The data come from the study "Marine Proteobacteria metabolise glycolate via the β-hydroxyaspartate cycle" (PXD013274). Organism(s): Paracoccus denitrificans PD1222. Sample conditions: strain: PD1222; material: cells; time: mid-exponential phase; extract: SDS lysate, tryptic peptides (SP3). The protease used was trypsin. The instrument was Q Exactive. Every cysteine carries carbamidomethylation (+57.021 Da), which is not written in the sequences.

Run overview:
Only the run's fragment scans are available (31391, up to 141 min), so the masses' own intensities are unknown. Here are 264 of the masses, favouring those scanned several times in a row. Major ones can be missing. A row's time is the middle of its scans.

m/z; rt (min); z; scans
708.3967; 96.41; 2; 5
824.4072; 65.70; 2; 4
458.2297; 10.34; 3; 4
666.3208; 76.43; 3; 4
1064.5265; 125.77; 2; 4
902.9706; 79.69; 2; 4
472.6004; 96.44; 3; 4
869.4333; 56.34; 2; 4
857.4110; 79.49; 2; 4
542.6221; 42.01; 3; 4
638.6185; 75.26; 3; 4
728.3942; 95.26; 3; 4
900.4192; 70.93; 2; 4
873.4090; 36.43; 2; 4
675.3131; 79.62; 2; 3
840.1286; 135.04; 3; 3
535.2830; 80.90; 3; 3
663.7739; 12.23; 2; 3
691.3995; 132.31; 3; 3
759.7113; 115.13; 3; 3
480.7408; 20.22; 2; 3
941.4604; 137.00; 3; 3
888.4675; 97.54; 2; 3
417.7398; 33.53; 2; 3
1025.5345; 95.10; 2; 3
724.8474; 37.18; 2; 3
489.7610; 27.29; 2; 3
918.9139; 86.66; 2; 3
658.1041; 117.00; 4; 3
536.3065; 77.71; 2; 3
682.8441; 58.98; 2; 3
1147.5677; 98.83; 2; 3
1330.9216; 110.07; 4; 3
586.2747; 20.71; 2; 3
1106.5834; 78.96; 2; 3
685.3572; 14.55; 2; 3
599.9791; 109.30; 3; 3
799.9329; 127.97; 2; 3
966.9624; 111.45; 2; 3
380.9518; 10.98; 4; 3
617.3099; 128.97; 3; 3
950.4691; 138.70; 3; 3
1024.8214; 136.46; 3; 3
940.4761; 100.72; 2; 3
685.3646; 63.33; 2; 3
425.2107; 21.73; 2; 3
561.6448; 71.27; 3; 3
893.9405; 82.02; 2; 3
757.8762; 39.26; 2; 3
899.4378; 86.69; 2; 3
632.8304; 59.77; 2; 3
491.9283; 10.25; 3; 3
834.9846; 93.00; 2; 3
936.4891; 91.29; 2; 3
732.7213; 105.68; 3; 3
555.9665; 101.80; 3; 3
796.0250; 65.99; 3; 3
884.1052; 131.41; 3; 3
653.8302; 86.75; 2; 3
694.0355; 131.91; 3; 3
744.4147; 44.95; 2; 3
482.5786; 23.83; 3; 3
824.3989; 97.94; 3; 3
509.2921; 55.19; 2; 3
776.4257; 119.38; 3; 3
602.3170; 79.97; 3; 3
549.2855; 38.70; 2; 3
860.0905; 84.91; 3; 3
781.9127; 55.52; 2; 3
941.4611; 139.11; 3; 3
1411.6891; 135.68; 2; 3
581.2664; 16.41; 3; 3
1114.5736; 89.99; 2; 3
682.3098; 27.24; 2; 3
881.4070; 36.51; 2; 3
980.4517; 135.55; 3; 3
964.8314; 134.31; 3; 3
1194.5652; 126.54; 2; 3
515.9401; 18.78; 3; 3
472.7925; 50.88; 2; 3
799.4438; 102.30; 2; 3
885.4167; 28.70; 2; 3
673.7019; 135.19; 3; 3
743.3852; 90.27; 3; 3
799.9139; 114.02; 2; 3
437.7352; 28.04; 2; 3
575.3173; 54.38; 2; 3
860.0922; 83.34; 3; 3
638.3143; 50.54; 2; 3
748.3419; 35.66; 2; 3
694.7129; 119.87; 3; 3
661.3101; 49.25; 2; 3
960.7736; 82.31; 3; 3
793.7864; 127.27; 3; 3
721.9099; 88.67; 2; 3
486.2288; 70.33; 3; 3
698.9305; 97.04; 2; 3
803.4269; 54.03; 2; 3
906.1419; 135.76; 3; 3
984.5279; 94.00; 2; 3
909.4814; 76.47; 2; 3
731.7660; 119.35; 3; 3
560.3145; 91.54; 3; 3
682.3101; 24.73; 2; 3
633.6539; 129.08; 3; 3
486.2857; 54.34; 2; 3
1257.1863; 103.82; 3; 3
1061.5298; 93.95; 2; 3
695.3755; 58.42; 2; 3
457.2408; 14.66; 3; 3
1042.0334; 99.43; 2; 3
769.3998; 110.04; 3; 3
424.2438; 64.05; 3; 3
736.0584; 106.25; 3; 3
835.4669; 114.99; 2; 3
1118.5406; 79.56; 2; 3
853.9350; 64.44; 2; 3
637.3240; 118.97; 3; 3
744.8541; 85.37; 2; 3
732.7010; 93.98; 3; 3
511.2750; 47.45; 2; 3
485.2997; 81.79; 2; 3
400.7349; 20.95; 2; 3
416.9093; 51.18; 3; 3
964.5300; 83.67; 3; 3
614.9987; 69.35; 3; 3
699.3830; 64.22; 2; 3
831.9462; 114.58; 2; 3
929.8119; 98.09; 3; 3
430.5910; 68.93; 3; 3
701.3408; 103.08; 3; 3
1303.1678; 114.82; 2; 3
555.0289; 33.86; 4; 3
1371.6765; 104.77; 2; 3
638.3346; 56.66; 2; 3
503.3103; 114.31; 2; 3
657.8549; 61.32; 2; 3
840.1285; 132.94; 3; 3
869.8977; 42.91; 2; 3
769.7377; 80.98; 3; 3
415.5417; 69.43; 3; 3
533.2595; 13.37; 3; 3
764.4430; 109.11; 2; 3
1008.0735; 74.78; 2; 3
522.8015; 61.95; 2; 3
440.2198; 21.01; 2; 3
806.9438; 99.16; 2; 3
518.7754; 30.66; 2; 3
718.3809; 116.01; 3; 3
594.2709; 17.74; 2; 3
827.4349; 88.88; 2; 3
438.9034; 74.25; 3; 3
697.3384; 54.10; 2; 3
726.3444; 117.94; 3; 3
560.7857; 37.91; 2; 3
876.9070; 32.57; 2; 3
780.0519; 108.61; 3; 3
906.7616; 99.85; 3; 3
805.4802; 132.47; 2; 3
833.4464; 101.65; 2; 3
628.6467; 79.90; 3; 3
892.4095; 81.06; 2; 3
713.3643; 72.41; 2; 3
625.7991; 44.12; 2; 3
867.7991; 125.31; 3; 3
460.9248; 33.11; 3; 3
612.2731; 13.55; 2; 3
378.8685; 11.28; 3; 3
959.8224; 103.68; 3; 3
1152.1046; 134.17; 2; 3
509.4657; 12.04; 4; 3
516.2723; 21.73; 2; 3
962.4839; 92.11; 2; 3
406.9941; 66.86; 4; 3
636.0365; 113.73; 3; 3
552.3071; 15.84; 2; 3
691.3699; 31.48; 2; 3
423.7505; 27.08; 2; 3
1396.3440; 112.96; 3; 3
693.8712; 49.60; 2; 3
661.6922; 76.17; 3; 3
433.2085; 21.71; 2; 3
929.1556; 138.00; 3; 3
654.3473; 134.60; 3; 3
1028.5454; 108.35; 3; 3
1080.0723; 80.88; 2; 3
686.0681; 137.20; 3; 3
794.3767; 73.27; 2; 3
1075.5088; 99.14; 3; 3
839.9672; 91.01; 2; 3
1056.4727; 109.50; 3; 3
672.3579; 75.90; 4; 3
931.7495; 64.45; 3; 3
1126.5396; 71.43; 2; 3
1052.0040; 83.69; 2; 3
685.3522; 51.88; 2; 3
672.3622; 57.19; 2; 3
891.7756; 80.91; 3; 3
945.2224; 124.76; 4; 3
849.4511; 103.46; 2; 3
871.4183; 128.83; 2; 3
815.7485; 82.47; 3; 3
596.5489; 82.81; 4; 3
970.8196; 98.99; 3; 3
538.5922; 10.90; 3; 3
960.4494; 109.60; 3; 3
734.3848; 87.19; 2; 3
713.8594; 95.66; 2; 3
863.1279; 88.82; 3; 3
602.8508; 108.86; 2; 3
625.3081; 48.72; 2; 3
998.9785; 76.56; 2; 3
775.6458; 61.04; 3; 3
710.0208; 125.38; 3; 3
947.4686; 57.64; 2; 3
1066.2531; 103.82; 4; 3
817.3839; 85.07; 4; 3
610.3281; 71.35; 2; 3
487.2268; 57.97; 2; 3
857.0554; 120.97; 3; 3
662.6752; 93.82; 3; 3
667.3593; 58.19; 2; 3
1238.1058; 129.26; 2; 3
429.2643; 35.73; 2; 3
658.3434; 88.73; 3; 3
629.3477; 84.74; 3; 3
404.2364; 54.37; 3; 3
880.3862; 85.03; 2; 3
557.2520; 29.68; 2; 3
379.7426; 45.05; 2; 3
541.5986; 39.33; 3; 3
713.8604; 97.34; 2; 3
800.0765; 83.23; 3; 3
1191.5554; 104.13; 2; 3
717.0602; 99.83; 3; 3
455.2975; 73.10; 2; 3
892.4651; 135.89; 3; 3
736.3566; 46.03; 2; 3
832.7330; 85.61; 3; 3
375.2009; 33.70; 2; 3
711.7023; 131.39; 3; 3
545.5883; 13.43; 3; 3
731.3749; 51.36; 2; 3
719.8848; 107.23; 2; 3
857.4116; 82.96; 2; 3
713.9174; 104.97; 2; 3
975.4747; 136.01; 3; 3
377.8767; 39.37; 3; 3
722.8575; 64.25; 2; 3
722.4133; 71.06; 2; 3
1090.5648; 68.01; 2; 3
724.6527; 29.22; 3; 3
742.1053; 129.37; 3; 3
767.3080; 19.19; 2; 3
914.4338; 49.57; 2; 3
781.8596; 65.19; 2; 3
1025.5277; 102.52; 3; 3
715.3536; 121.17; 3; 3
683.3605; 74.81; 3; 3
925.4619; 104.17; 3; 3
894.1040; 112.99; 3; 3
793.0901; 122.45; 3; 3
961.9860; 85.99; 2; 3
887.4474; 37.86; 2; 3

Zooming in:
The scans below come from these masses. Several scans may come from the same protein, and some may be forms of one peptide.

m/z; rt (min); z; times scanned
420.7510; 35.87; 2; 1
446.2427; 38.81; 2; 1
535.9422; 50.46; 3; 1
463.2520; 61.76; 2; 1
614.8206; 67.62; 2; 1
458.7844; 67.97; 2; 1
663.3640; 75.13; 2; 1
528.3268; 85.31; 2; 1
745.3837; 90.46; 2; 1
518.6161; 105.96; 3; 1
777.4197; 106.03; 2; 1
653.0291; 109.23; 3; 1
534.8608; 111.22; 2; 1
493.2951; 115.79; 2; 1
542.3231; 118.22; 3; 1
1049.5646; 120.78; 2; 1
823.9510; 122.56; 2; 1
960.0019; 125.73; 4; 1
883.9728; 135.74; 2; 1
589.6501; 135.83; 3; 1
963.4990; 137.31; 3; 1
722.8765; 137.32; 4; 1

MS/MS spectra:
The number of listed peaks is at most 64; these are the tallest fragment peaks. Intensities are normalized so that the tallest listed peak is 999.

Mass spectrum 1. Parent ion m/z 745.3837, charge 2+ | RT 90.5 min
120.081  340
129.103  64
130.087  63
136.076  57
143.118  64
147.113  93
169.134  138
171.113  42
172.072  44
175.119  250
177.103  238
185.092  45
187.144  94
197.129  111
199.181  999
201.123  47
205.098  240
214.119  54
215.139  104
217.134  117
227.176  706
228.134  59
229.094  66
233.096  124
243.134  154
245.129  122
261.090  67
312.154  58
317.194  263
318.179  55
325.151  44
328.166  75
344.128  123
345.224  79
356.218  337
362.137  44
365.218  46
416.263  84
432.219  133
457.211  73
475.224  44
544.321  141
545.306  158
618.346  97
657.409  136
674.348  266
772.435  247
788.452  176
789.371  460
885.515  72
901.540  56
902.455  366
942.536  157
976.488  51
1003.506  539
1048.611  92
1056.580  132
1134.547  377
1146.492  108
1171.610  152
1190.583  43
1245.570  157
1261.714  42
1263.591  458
Annotated peaks: 175.119 y1 | 317.194 y3 | 432.219 y4 | 545.306 y5 | 674.348 y6 | 789.371 y7 | 902.455 y8 | 1003.506 y9 | 1134.547 y10 | 1263.591 y11 | 227.176 b2 | 356.218 b3 | 1245.570 y11-H2O | 199.181 a2 | 187.144 internal TL-CO | 197.129 internal TL-H2O | 215.139 internal TL | 233.096 internal MT | 243.134 internal LE | 261.090 internal EM | 344.128 internal EMT-H2O | 362.137 internal EMT | 475.224 internal LEMT
Suggested sequence: LLEMTLDELDAAR (0.99)
Likely interfering peptide: GFLDNGLDIQAGIR (2+), giving 205.098 b2 | 318.179 b3 | 345.224 y3 | 416.263 y4 | 544.321 y5 | 657.409 y6 | 772.435 y7 | 885.515 y8 | 942.536 y9 | 1056.580 y10 | 1171.610 y11

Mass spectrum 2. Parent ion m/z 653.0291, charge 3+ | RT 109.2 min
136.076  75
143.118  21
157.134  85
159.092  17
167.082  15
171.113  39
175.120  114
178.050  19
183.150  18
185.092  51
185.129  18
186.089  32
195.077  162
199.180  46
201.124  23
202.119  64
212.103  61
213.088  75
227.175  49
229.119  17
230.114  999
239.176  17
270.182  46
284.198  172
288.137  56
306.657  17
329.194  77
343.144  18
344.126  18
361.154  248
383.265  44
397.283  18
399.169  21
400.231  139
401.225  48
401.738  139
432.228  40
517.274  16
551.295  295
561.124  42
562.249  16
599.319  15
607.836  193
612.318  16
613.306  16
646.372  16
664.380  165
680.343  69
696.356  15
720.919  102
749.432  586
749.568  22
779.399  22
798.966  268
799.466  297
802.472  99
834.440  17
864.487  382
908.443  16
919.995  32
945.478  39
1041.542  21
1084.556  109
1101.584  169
Annotated peaks: 175.120 y1 | 329.194 y3 | 802.472 y7 | 401.738 y7 2+ | 1101.584 y10 | 551.295 y10 2+ | 607.836 y11 2+ | 664.380 y12 2+ | 720.919 y13 2+ | 749.432 y14 2+ | 798.966 y15 2+ | 864.487 y16 2+ | 230.114 b2 | 361.154 b3 | 1084.556 y10-NH3 | 599.319 y11-NH3 2+ | 919.995 y17-NH3 2+ | 212.103 b2-H2O | 213.088 b2-NH3 | 343.144 b3-H2O | 344.126 b3-NH3 | 612.318 b6-H2O | 613.306 b6-NH3 | 202.119 a2 | 143.118 internal GL-CO | 167.082 internal PS-H2O | 171.113 internal GL | 185.092 internal PS | 199.180 internal LL-CO | 227.175 internal LL | 270.182 internal VGL | 284.198 internal GLL | 288.137 internal MVG | 383.265 internal VGLL | 397.283 internal GLLL | 401.225 internal MVGL | 799.466 y15 2+ isotope
Suggested sequence: TQMVGLLLPSDFLGRPGR (0.99)

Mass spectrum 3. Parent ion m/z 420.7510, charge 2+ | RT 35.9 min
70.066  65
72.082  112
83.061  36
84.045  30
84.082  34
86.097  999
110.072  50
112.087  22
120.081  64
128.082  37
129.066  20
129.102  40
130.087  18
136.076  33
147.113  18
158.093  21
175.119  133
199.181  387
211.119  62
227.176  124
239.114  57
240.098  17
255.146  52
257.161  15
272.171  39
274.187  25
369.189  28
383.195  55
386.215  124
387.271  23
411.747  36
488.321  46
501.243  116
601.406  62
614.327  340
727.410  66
Annotated peaks: 175.119 y1 | 272.171 y2 | 386.215 y3 | 501.243 y4 | 614.327 y5 | 727.410 y6 | 227.176 b2 | 158.093 y1-NH3 | 255.146 y2-NH3 | 369.189 y3-NH3 | 199.181 a2 | 411.747 precursor-H2O 2+ | 70.066 immonium P | 86.097 immonium L/I | 112.087 immonium R-NH3
Suggested sequence: LLIDNPR (0.99)

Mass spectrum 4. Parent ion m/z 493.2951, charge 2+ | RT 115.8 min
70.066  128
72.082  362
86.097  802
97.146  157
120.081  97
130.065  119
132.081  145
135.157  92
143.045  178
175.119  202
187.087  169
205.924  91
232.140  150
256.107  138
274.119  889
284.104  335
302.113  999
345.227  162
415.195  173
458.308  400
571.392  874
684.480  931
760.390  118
Annotated peaks: 175.119 y1 | 232.140 y2 | 345.227 y3 | 458.308 y4 | 571.392 y5 | 684.480 y6 | 302.113 b2 | 415.195 b3 | 284.104 b2-H2O | 274.119 a2 | 86.097 immonium L/I
Suggested sequence: DWLLLLGR (0.99)

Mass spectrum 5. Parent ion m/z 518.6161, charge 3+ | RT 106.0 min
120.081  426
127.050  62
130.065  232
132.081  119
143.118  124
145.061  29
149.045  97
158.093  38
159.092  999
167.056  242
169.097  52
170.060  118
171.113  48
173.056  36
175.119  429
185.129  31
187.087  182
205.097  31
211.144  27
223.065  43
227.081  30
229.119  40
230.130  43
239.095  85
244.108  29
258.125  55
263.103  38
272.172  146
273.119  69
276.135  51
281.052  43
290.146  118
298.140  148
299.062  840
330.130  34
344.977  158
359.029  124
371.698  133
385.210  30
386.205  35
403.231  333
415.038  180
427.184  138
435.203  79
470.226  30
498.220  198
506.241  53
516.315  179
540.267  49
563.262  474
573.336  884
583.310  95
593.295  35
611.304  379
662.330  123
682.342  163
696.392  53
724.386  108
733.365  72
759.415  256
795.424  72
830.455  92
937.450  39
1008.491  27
Annotated peaks: 175.119 y1 | 290.146 y2 | 403.231 y3 | 516.315 y4 | 573.336 y5 | 759.415 y6 | 830.455 y7 | 211.144 b2 | 540.267 b5 | 611.304 b6 | 724.386 b7 | 795.424 b8 | 158.093 y1-NH3 | 273.119 y2-NH3 | 386.205 y3-NH3 | 371.698 y6-NH3 2+ | 593.295 b6-H2O | 583.310 a6 | 696.392 a7 | 143.118 internal GL-CO | 169.097 internal PA | 171.113 internal GL | 185.129 internal AL | 229.119 internal ID | 230.130 internal AW-CO | 244.108 internal WG | 258.125 internal AW | 298.140 internal PAE | 330.130 internal AEE | 385.210 internal EALA | 427.184 internal PAEE | 498.220 internal PAEEA | 159.092 immonium W
Suggested sequence: IPAEEALAWGLIDR (0.99)
Likely interfering peptide: GDFDLAGFAVGAMER (3+), giving 173.056 b2 | 435.203 y3 | 506.241 y4 | 563.262 y5 | 662.330 y6 | 733.365 y7 | 1008.491 y10

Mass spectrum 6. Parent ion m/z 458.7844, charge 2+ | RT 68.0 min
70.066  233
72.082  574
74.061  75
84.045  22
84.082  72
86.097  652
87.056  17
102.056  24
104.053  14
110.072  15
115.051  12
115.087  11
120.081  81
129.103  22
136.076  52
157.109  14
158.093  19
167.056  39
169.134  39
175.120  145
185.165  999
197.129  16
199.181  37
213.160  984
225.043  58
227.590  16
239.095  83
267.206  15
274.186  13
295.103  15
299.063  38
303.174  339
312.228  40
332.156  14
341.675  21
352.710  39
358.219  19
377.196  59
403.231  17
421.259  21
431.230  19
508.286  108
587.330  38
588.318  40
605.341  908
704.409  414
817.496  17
Annotated peaks: 175.120 y1 | 274.186 y2 | 421.259 y3 | 508.286 y4 | 605.341 y5 | 303.174 y5 2+ | 704.409 y6 | 352.710 y6 2+ | 817.496 y7 | 213.160 b2 | 312.228 b3 | 157.109 y1-H2O | 158.093 y1-NH3 | 587.330 y5-H2O | 588.318 y5-NH3 | 185.165 a2 | 169.134 internal VP-CO | 197.129 internal VP | 431.230 internal VPSF | 70.066 immonium P | 72.082 immonium V | 86.097 immonium L/I | 120.081 immonium F
Suggested sequence: VIVPSFVR (0.99)

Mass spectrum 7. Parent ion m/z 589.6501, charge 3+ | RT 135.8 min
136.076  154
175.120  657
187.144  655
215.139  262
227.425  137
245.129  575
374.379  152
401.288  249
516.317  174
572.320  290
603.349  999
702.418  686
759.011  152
Annotated peaks: 175.120 y1 | 401.288 y3 | 516.317 y4 | 603.349 y5 | 702.418 y6 | 215.139 b2 | 187.144 a2 | 136.076 immonium Y
Suggested sequence: TLYMLDTNIVSDLLR (0.90)

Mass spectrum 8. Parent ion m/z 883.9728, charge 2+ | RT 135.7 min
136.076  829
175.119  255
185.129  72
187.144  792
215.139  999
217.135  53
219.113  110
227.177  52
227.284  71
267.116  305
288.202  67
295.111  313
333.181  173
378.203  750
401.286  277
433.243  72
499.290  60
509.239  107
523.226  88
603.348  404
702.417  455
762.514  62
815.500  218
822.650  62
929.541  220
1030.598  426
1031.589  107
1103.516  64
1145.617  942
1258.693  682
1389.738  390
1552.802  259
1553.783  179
The same neutral mass as scan 7, at another charge and at about the same time. Shared peaks include scan 7's b2, y1, y3, y5 and y6.
Annotated peaks: 175.119 y1 | 288.202 y2 | 401.286 y3 | 603.348 y5 | 702.417 y6 | 815.500 y7 | 929.541 y8 | 1030.598 y9 | 1145.617 y10 | 1258.693 y11 | 1389.738 y12 | 1552.802 y13 | 215.139 b2 | 378.203 b3 | 509.239 b4 | 499.290 y4-NH3 | 187.144 a2 | 227.177 internal LL | 267.116 internal YM-CO | 295.111 internal YM | 523.226 internal YMLD | 136.076 immonium Y
Suggested sequence: TLYMLDTNIVSDLLR (0.99)

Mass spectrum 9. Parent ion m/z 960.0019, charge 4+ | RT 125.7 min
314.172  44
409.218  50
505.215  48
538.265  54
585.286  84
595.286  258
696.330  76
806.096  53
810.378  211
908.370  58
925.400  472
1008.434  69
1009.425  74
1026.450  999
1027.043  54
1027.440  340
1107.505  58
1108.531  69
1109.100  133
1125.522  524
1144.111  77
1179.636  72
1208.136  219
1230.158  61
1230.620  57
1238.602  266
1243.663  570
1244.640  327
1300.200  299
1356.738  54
Annotated peaks: 409.218 y3 | 538.265 y4 | 595.286 y5 | 696.330 y6 | 810.378 y7 | 925.400 y8 | 1026.450 y9 | 1125.522 y10 | 1238.602 y11 | 314.172 b3 | 585.286 b6 | 1027.043 b21 2+ | 1144.111 b23 2+ | 1179.636 b24 2+ | 1208.136 b25 2+ | 1243.663 b26 2+ | 1300.200 b27 2+ | 1356.738 b28 2+ | 908.370 y8-NH3 | 1008.434 y9-H2O | 1009.425 y9-NH3 | 505.215 y9-NH3 2+ | 1107.505 y10-H2O
Suggested sequence: AELEAAGKPIGPNDLLIAAHAYAAGAILVTDNTGEFSR (0.90)

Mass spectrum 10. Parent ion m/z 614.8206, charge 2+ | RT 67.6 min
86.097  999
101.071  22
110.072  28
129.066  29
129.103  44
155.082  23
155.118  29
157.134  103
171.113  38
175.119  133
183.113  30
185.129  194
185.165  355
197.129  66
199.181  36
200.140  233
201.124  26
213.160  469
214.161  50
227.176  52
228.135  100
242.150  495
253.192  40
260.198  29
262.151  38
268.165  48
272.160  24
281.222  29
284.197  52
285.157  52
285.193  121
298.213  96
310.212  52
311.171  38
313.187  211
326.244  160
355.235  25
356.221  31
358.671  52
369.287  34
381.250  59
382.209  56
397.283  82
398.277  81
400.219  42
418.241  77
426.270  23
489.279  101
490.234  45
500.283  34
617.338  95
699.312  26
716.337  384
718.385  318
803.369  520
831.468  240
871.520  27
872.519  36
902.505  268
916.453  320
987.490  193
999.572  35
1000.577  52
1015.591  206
Annotated peaks: 175.119 y1 | 716.337 y5 | 358.671 y5 2+ | 803.369 y6 | 916.453 y7 | 987.490 y8 | 129.066 b2 | 242.150 b3 | 313.187 b4 | 426.270 b5 | 699.312 y5-NH3 | 101.071 a2 | 285.193 a4 | 398.277 a5 | 157.134 internal LA-CO | 171.113 internal GL | 183.113 internal LS-H2O | 185.129 internal LA | 201.124 internal LS | 272.160 internal ALS | 298.213 internal LAL | 355.235 internal GLAL | 86.097 immonium L/I
Suggested sequence: AGLALSPEWER (0.99)
Likely interfering peptide: VLLALTQAGVSR (2+), giving 213.160 b2 | 262.151 y2 | 326.244 b3 | 397.283 b4 | 418.241 y4 | 489.279 y5 | 617.338 y6 | 718.385 y7 | 831.468 y8 | 902.505 y9 | 1015.591 y10

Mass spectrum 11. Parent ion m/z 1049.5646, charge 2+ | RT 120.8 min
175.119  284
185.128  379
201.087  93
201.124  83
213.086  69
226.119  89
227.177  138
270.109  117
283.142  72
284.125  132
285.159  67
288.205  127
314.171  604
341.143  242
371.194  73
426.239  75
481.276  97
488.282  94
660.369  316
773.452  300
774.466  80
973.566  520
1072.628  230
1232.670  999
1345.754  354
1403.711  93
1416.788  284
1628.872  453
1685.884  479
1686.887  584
Annotated peaks: 175.119 y1 | 288.205 y2 | 488.282 y4 | 660.369 y6 | 773.452 y7 | 973.566 y9 | 1072.628 y10 | 1232.670 y11 | 1345.754 y12 | 1416.788 y13 | 1628.872 y15 | 1685.884 y16 | 185.128 b2 | 314.171 b3 | 201.087 internal AE | 201.124 internal SI | 213.086 internal PD | 227.177 internal II | 270.109 internal GPD | 284.125 internal PDA | 341.143 internal GPDA | 1686.887 y16 isotope
Suggested sequence: IAEVGPDAICVSIITAAELR (0.99)

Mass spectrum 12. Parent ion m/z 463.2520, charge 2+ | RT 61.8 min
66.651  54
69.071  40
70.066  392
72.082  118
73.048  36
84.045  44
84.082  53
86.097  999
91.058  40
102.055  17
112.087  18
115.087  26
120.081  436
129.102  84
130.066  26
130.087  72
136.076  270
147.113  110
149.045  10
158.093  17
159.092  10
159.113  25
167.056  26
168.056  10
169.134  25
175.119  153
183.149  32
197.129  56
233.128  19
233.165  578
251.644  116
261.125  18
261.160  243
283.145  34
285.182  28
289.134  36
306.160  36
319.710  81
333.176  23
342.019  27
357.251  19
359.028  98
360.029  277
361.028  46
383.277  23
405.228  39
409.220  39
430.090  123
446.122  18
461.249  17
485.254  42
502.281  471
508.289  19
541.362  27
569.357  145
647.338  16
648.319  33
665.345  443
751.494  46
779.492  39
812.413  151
Annotated peaks: 175.119 y1 | 306.160 y2 | 405.228 y3 | 502.281 y4 | 251.644 y4 2+ | 665.345 y5 | 333.176 y5 2+ | 812.413 y6 | 261.160 b2 | 158.093 y1-NH3 | 289.134 y2-NH3 | 485.254 y4-NH3 | 648.319 y5-NH3 | 233.165 a2 | 169.134 internal PV-CO | 197.129 internal PV | 233.128 internal YP-CO | 261.125 internal YP | 70.066 immonium P | 72.082 immonium V | 86.097 immonium L/I | 112.087 immonium R-NH3 | 120.081 immonium F | 136.076 immonium Y
Suggested sequence: IFYPVMR (0.99)

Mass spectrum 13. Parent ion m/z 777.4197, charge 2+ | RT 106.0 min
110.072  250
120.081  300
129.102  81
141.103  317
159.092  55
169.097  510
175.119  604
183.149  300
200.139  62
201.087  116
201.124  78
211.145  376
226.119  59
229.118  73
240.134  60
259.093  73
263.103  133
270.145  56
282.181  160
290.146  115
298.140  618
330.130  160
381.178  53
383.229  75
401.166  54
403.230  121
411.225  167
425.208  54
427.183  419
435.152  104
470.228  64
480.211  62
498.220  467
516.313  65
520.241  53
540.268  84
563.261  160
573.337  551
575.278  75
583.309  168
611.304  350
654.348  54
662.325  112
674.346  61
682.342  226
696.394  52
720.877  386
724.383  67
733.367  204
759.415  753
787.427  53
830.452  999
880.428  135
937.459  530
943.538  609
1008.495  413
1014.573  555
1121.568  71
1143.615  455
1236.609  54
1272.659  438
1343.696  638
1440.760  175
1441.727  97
Same neutral mass as scan 5, at another charge and at about the same time. The peaks in common include scan 5's b7, y1, y2, y3, y4, y5, y6 and y7.
Annotated peaks: 175.119 y1 | 290.146 y2 | 403.230 y3 | 516.313 y4 | 573.337 y5 | 759.415 y6 | 830.452 y7 | 943.538 y8 | 1014.573 y9 | 1143.615 y10 | 1272.659 y11 | 1343.696 y12 | 1440.760 y13 | 720.877 y13 2+ | 211.145 b2 | 282.181 b3 | 411.225 b4 | 540.268 b5 | 611.304 b6 | 724.383 b7 | 183.149 a2 | 383.229 a4 | 583.309 a6 | 696.394 a7 | 141.103 internal PA-CO | 169.097 internal PA | 201.087 internal AE | 201.124 internal ID-CO | 229.118 internal ID | 259.093 internal EE | 298.140 internal PAE | 330.130 internal AEE | 401.166 internal AEEA | 427.183 internal PAEE | 498.220 internal PAEEA | 159.092 immonium W
Suggested sequence: IPAEEALAWGLIDR (0.99)

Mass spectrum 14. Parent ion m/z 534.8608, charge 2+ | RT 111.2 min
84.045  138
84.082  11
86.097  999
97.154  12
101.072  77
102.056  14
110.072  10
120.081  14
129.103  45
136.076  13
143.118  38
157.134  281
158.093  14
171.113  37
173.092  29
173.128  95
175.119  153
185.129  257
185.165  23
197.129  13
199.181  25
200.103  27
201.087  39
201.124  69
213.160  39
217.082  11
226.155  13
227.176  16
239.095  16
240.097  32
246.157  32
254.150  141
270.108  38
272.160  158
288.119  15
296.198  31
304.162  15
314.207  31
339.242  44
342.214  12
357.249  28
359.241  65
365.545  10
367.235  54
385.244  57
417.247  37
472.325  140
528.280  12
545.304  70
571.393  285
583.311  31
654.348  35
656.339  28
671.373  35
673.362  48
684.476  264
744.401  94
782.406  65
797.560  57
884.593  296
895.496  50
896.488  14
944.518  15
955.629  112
Annotated peaks: 175.119 y1 | 246.157 y2 | 359.241 y3 | 472.325 y4 | 571.393 y5 | 684.476 y6 | 797.560 y7 | 884.593 y8 | 955.629 y9 | 185.129 b2 | 272.160 b3 | 385.244 b4 | 158.093 y1-NH3 | 342.214 y3-NH3 | 254.150 b3-H2O | 367.235 b4-H2O | 157.134 a2 | 357.249 a4 | 173.128 internal SL-CO | 185.165 internal LV-CO | 199.181 internal LL-CO | 201.124 internal SL | 213.160 internal LV | 227.176 internal LL | 296.198 internal SLL-H2O | 314.207 internal SLL | 86.097 immonium L/I
Suggested sequence: IASLLVILAR (0.99)
Likely interfering peptide: KPELDAQLVAESIAQQLER (4+), giving 226.155 b2 | 304.162 y2 | 417.247 y3 | 545.304 y4 | 583.311 b5 | 654.348 b6 | 673.362 y5 | 744.401 y6 | 782.406 b7 | 944.518 y8

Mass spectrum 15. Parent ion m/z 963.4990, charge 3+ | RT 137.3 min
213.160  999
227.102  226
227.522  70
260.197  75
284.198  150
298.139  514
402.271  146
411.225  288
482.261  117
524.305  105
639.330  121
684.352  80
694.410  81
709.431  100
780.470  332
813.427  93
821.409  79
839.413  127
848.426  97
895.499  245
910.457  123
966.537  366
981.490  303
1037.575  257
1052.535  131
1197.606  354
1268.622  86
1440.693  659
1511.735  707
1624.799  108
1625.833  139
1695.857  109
Annotated peaks: 260.197 y2 | 402.271 y4 | 709.431 y7 | 780.470 y8 | 895.499 y9 | 966.537 y10 | 1037.575 y11 | 1197.606 y12 | 1440.693 y15 | 1511.735 y16 | 1624.799 y17 | 1695.857 y18 | 848.426 y18 2+ | 213.160 b2 | 284.198 b3 | 694.410 b7 | 839.413 y18-H2O 2+ | 910.457 y20-H2O 2+ | 227.102 internal PE | 298.139 internal APE | 411.225 internal PEAL | 524.305 internal PEALL
Suggested sequence: LVAPEALLDEAAALAGDACAADAGHIAAIK (0.99)

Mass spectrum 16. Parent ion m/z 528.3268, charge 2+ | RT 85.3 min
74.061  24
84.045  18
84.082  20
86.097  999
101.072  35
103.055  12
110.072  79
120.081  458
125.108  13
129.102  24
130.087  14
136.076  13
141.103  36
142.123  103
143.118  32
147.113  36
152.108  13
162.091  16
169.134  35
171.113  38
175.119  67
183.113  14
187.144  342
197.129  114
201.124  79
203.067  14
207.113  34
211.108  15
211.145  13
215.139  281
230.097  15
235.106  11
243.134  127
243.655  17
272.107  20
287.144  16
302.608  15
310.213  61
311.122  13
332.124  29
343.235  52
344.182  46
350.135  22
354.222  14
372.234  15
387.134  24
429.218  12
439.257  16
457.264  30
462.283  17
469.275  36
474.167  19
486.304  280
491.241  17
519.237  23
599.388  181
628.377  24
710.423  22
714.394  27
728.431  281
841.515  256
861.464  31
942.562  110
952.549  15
Annotated peaks: 175.119 y1 | 486.304 y4 | 243.655 y4 2+ | 599.388 y5 | 728.431 y6 | 841.515 y7 | 942.562 y8 | 215.139 b2 | 457.264 b4 | 469.275 y4-NH3 | 710.423 y6-H2O | 197.129 b2-H2O | 310.213 b3-H2O | 439.257 b4-H2O | 187.144 a2 | 211.145 internal LP | 243.134 internal IE | 344.182 internal TIE | 74.061 immonium T | 84.045 immonium E-H2O | 86.097 immonium L/I
Suggested sequence: ITIELPLTR (0.99)

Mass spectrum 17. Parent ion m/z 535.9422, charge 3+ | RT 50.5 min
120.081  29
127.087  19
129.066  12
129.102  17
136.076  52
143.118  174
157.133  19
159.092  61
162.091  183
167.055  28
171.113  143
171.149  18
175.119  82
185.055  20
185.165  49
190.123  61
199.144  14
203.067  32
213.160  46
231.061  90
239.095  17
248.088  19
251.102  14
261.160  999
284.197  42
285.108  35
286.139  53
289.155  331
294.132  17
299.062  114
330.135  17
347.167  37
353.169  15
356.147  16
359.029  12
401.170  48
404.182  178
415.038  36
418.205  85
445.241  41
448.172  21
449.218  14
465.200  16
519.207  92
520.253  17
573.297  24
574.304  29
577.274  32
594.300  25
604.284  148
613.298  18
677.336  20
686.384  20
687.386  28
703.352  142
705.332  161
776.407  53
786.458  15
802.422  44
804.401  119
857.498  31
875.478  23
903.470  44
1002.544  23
Annotated peaks: 175.119 y1 | 347.167 y3 | 418.205 y4 | 604.284 y5 | 703.352 y6 | 802.422 y7 | 449.218 b3 | 520.253 b4 | 577.274 b5 | 705.332 b6 | 353.169 b6 2+ | 804.401 b7 | 903.470 b8 | 1002.544 b9 | 294.132 y5-NH3 2+ | 677.336 a6 | 776.407 a7 | 875.478 a8 | 136.076 immonium Y | 159.092 immonium W
Suggested sequence: RYEAGQVVVWAGDR (0.99)

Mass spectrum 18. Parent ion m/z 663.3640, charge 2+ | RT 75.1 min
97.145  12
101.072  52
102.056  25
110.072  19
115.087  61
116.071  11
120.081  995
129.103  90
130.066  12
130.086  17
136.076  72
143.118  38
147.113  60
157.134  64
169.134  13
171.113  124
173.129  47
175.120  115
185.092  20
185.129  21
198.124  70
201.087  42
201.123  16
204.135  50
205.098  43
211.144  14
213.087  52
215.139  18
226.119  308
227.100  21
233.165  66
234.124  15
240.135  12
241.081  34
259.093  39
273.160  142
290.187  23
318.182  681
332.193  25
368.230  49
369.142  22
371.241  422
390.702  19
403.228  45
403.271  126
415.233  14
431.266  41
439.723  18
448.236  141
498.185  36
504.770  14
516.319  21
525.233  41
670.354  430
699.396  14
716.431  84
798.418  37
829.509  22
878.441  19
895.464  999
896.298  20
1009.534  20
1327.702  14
Annotated peaks: 175.120 y1 | 371.241 y3 | 670.354 y6 | 798.418 y7 | 895.464 y8 | 448.236 y8 2+ | 171.113 b2 | 318.182 b3 | 431.266 b4 | 390.702 y7-H2O 2+ | 878.441 y8-NH3 | 439.723 y8-NH3 2+ | 143.118 a2 | 290.187 a3 | 403.271 a4 | 185.092 internal PS | 198.124 internal PQ-CO | 205.098 internal GF | 211.144 internal LP | 213.087 internal DP | 226.119 internal PQ | 415.233 internal GFLP | 525.233 internal PQPSD | 101.072 immonium Q | 120.081 immonium F
Suggested sequence: LGFLPQPSDPVR (0.99)

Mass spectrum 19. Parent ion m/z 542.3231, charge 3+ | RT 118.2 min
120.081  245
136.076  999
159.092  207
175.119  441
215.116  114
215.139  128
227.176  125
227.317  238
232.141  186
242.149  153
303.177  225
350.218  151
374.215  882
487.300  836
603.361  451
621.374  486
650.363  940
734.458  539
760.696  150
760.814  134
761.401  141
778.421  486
Annotated peaks: 175.119 y1 | 232.141 y2 | 303.177 y3 | 374.215 y4 | 487.300 y5 | 650.363 y6 | 778.421 y7 | 350.218 b3 | 621.374 b6 | 734.458 b7 | 215.116 y2-NH3 | 761.401 y7-NH3 | 603.361 b6-H2O | 227.176 internal IL | 242.149 internal LQ | 136.076 immonium Y
Suggested sequence: VHLASILLQYLAAGR (0.99)

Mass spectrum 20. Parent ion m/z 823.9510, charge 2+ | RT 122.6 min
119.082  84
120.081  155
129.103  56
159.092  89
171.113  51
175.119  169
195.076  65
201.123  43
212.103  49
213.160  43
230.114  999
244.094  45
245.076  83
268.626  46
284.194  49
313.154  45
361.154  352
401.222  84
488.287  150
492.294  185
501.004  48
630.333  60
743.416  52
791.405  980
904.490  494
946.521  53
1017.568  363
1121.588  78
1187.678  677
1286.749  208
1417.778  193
Against scan 2, this peptide measures about 310.18 Da lighter. Recurring here: that scan's b2, b3 and y1. Moved by the same mass: scan 2's y7 to 492.294 (y4 here), y10 to 791.405 (y7 here).
Annotated peaks: 175.119 y1 | 492.294 y4 | 791.405 y7 | 904.490 y8 | 1017.568 y9 | 1187.678 y11 | 1286.749 y12 | 1417.778 y13 | 230.114 b2 | 361.154 b3 | 630.333 b6 | 743.416 b7 | 212.103 b2-H2O | 171.113 internal GL | 401.222 internal MVGL | 120.081 immonium F
Suggested sequence: TQMVGLLLPSDFLGR (0.99)

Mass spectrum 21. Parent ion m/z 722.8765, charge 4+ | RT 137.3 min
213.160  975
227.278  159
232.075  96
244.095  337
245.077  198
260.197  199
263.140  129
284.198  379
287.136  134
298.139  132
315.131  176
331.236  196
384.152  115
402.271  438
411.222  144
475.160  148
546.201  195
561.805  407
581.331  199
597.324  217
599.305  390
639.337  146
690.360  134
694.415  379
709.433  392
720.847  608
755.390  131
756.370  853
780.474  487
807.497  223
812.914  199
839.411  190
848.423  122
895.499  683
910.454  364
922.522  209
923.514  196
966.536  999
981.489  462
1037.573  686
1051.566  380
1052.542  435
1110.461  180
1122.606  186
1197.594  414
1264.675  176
The same neutral mass as scan 15, at another charge and at about the same time. Recurring here: scan 15's y4, y7, y8, y9, y10, y11, y12 and y18 2+.
Annotated peaks: 260.197 y2 | 331.236 y3 | 402.271 y4 | 709.433 y7 | 780.474 y8 | 895.499 y9 | 966.536 y10 | 1037.573 y11 | 1197.594 y12 | 599.305 y12 2+ | 720.847 y15 2+ | 756.370 y16 2+ | 812.914 y17 2+ | 848.423 y18 2+ | 213.160 b2 | 284.198 b3 | 581.331 b6 | 694.415 b7 | 807.497 b8 | 922.522 b9 | 1051.566 b10 | 1122.606 b11 | 1264.675 b13 | 910.454 y20-H2O 2+ | 232.075 internal AC | 244.095 internal AGD | 245.077 internal DE | 298.139 internal APE | 315.131 internal AGDA | 411.222 internal PEAL | 639.337 internal PEALLD
Suggested sequence: LVAPEALLDEAAALAGDACAADAGHIAAIK (0.99)

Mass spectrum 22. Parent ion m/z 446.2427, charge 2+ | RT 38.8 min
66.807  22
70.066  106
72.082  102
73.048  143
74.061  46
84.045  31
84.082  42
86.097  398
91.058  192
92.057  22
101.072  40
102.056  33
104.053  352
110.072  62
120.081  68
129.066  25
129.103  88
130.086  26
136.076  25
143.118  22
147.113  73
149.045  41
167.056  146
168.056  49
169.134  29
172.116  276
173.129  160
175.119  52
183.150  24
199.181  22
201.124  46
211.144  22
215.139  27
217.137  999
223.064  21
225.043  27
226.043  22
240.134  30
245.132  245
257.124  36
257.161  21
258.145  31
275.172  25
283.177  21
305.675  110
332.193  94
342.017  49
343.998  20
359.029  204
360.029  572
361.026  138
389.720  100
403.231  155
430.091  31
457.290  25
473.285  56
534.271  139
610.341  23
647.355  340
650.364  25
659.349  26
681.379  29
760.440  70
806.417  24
Annotated peaks: 147.113 y1 | 275.172 y2 | 332.193 y3 | 403.231 y4 | 534.271 y5 | 647.355 y6 | 760.440 y7 | 245.132 b2 | 129.103 y1-H2O | 130.086 y1-NH3 | 257.161 y2-H2O | 258.145 y2-NH3 | 217.137 a2 | 129.066 internal AG | 257.124 internal AGQ | 84.045 immonium Q-NH3 | 84.082 immonium K-NH3 | 86.097 immonium L/I | 101.072 immonium Q | 104.053 immonium M
Suggested sequence: MILMAGQK (0.99)

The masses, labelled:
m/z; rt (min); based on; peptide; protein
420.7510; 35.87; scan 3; LLIDNPR; Putative transcriptional regulator, Crp/Fnr family (A1B353)
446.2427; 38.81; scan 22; MILMAGQK; Short chain enoyl-CoA hydratase / Enoyl-CoA hydratase (A1B5H8)
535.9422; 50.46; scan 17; RYEAGQVVVWAGDR; Putative transcriptional regulator, Crp/Fnr family (A1B353)
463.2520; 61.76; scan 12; IFYPVMR; Short chain enoyl-CoA hydratase / Enoyl-CoA hydratase (A1B5H8)
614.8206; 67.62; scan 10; AGLALSPEWER; Short chain enoyl-CoA hydratase / Enoyl-CoA hydratase (A1B5H8)
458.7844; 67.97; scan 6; VIVPSFVR; Putative transcriptional regulator, Crp/Fnr family (A1B353)
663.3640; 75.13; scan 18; LGFLPQPSDPVR; Short chain enoyl-CoA hydratase / Enoyl-CoA hydratase (A1B5H8)
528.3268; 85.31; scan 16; ITIELPLTR; Putative transcriptional regulator, Crp/Fnr family (A1B353)
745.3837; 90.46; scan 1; LLEMTLDELDAAR; Putative transcriptional regulator, Crp/Fnr family (A1B353)
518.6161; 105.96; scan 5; IPAEEALAWGLIDR; Short chain enoyl-CoA hydratase / Enoyl-CoA hydratase (A1B5H8)
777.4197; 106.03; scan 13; IPAEEALAWGLIDR; Short chain enoyl-CoA hydratase / Enoyl-CoA hydratase (A1B5H8)
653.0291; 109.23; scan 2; TQMVGLLLPSDFLGRPGR; Putative transcriptional regulator, Crp/Fnr family (A1B353)
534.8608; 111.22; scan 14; IASLLVILAR; Putative transcriptional regulator, Crp/Fnr family (A1B353)
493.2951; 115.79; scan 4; DWLLLLGR; Putative transcriptional regulator, Crp/Fnr family (A1B353)
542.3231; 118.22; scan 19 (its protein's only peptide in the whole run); VHLASILLQYLAAGR; Hpr(Ser) kinase/phosphatase (A1B5Z1) (rests on one peptide)
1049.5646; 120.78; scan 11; IAEVGPDAICVSIITAAELR; vapC
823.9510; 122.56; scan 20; TQMVGLLLPSDFLGR; Putative transcriptional regulator, Crp/Fnr family (A1B353)
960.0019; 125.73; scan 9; AELEAAGKPIGPNDLLIAAHAYAAGAILVTDNTGEFSR; vapC
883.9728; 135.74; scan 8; TLYMLDTNIVSDLLR; vapC
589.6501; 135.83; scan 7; TLYMLDTNIVSDLLR; vapC
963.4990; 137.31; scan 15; LVAPEALLDEAAALAGDACAADAGHIAAIK; Short chain enoyl-CoA hydratase / Enoyl-CoA hydratase (A1B5H8)
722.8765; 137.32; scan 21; LVAPEALLDEAAALAGDACAADAGHIAAIK; Short chain enoyl-CoA hydratase / Enoyl-CoA hydratase (A1B5H8)

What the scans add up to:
- Scans 1, 2, 3, 4, 6, 14, 16, 17 and 20: 9 peptides of Putative transcriptional regulator, Crp/Fnr family (Pden_1850, A1B353). These scans cover residues 6-19, 42-59, 85-91, 96-116, 123-132, 146-154 and 189-196 of its 211 residues.
- Scans 5, 10, 12, 13, 15, 18, 21 and 22: 6 peptides of Short chain enoyl-CoA hydratase / Enoyl-CoA hydratase (Pden_2685, A1B5H8). These scans cover residues 69-79, 121-139 and 151-202 of its 206 residues.
- Scans 7, 8, 9 and 11: 3 peptides of Ribonuclease VapC (vapC, A1AZA1). These scans cover residues 2-16, 26-45 and 85-122 of its 133 residues.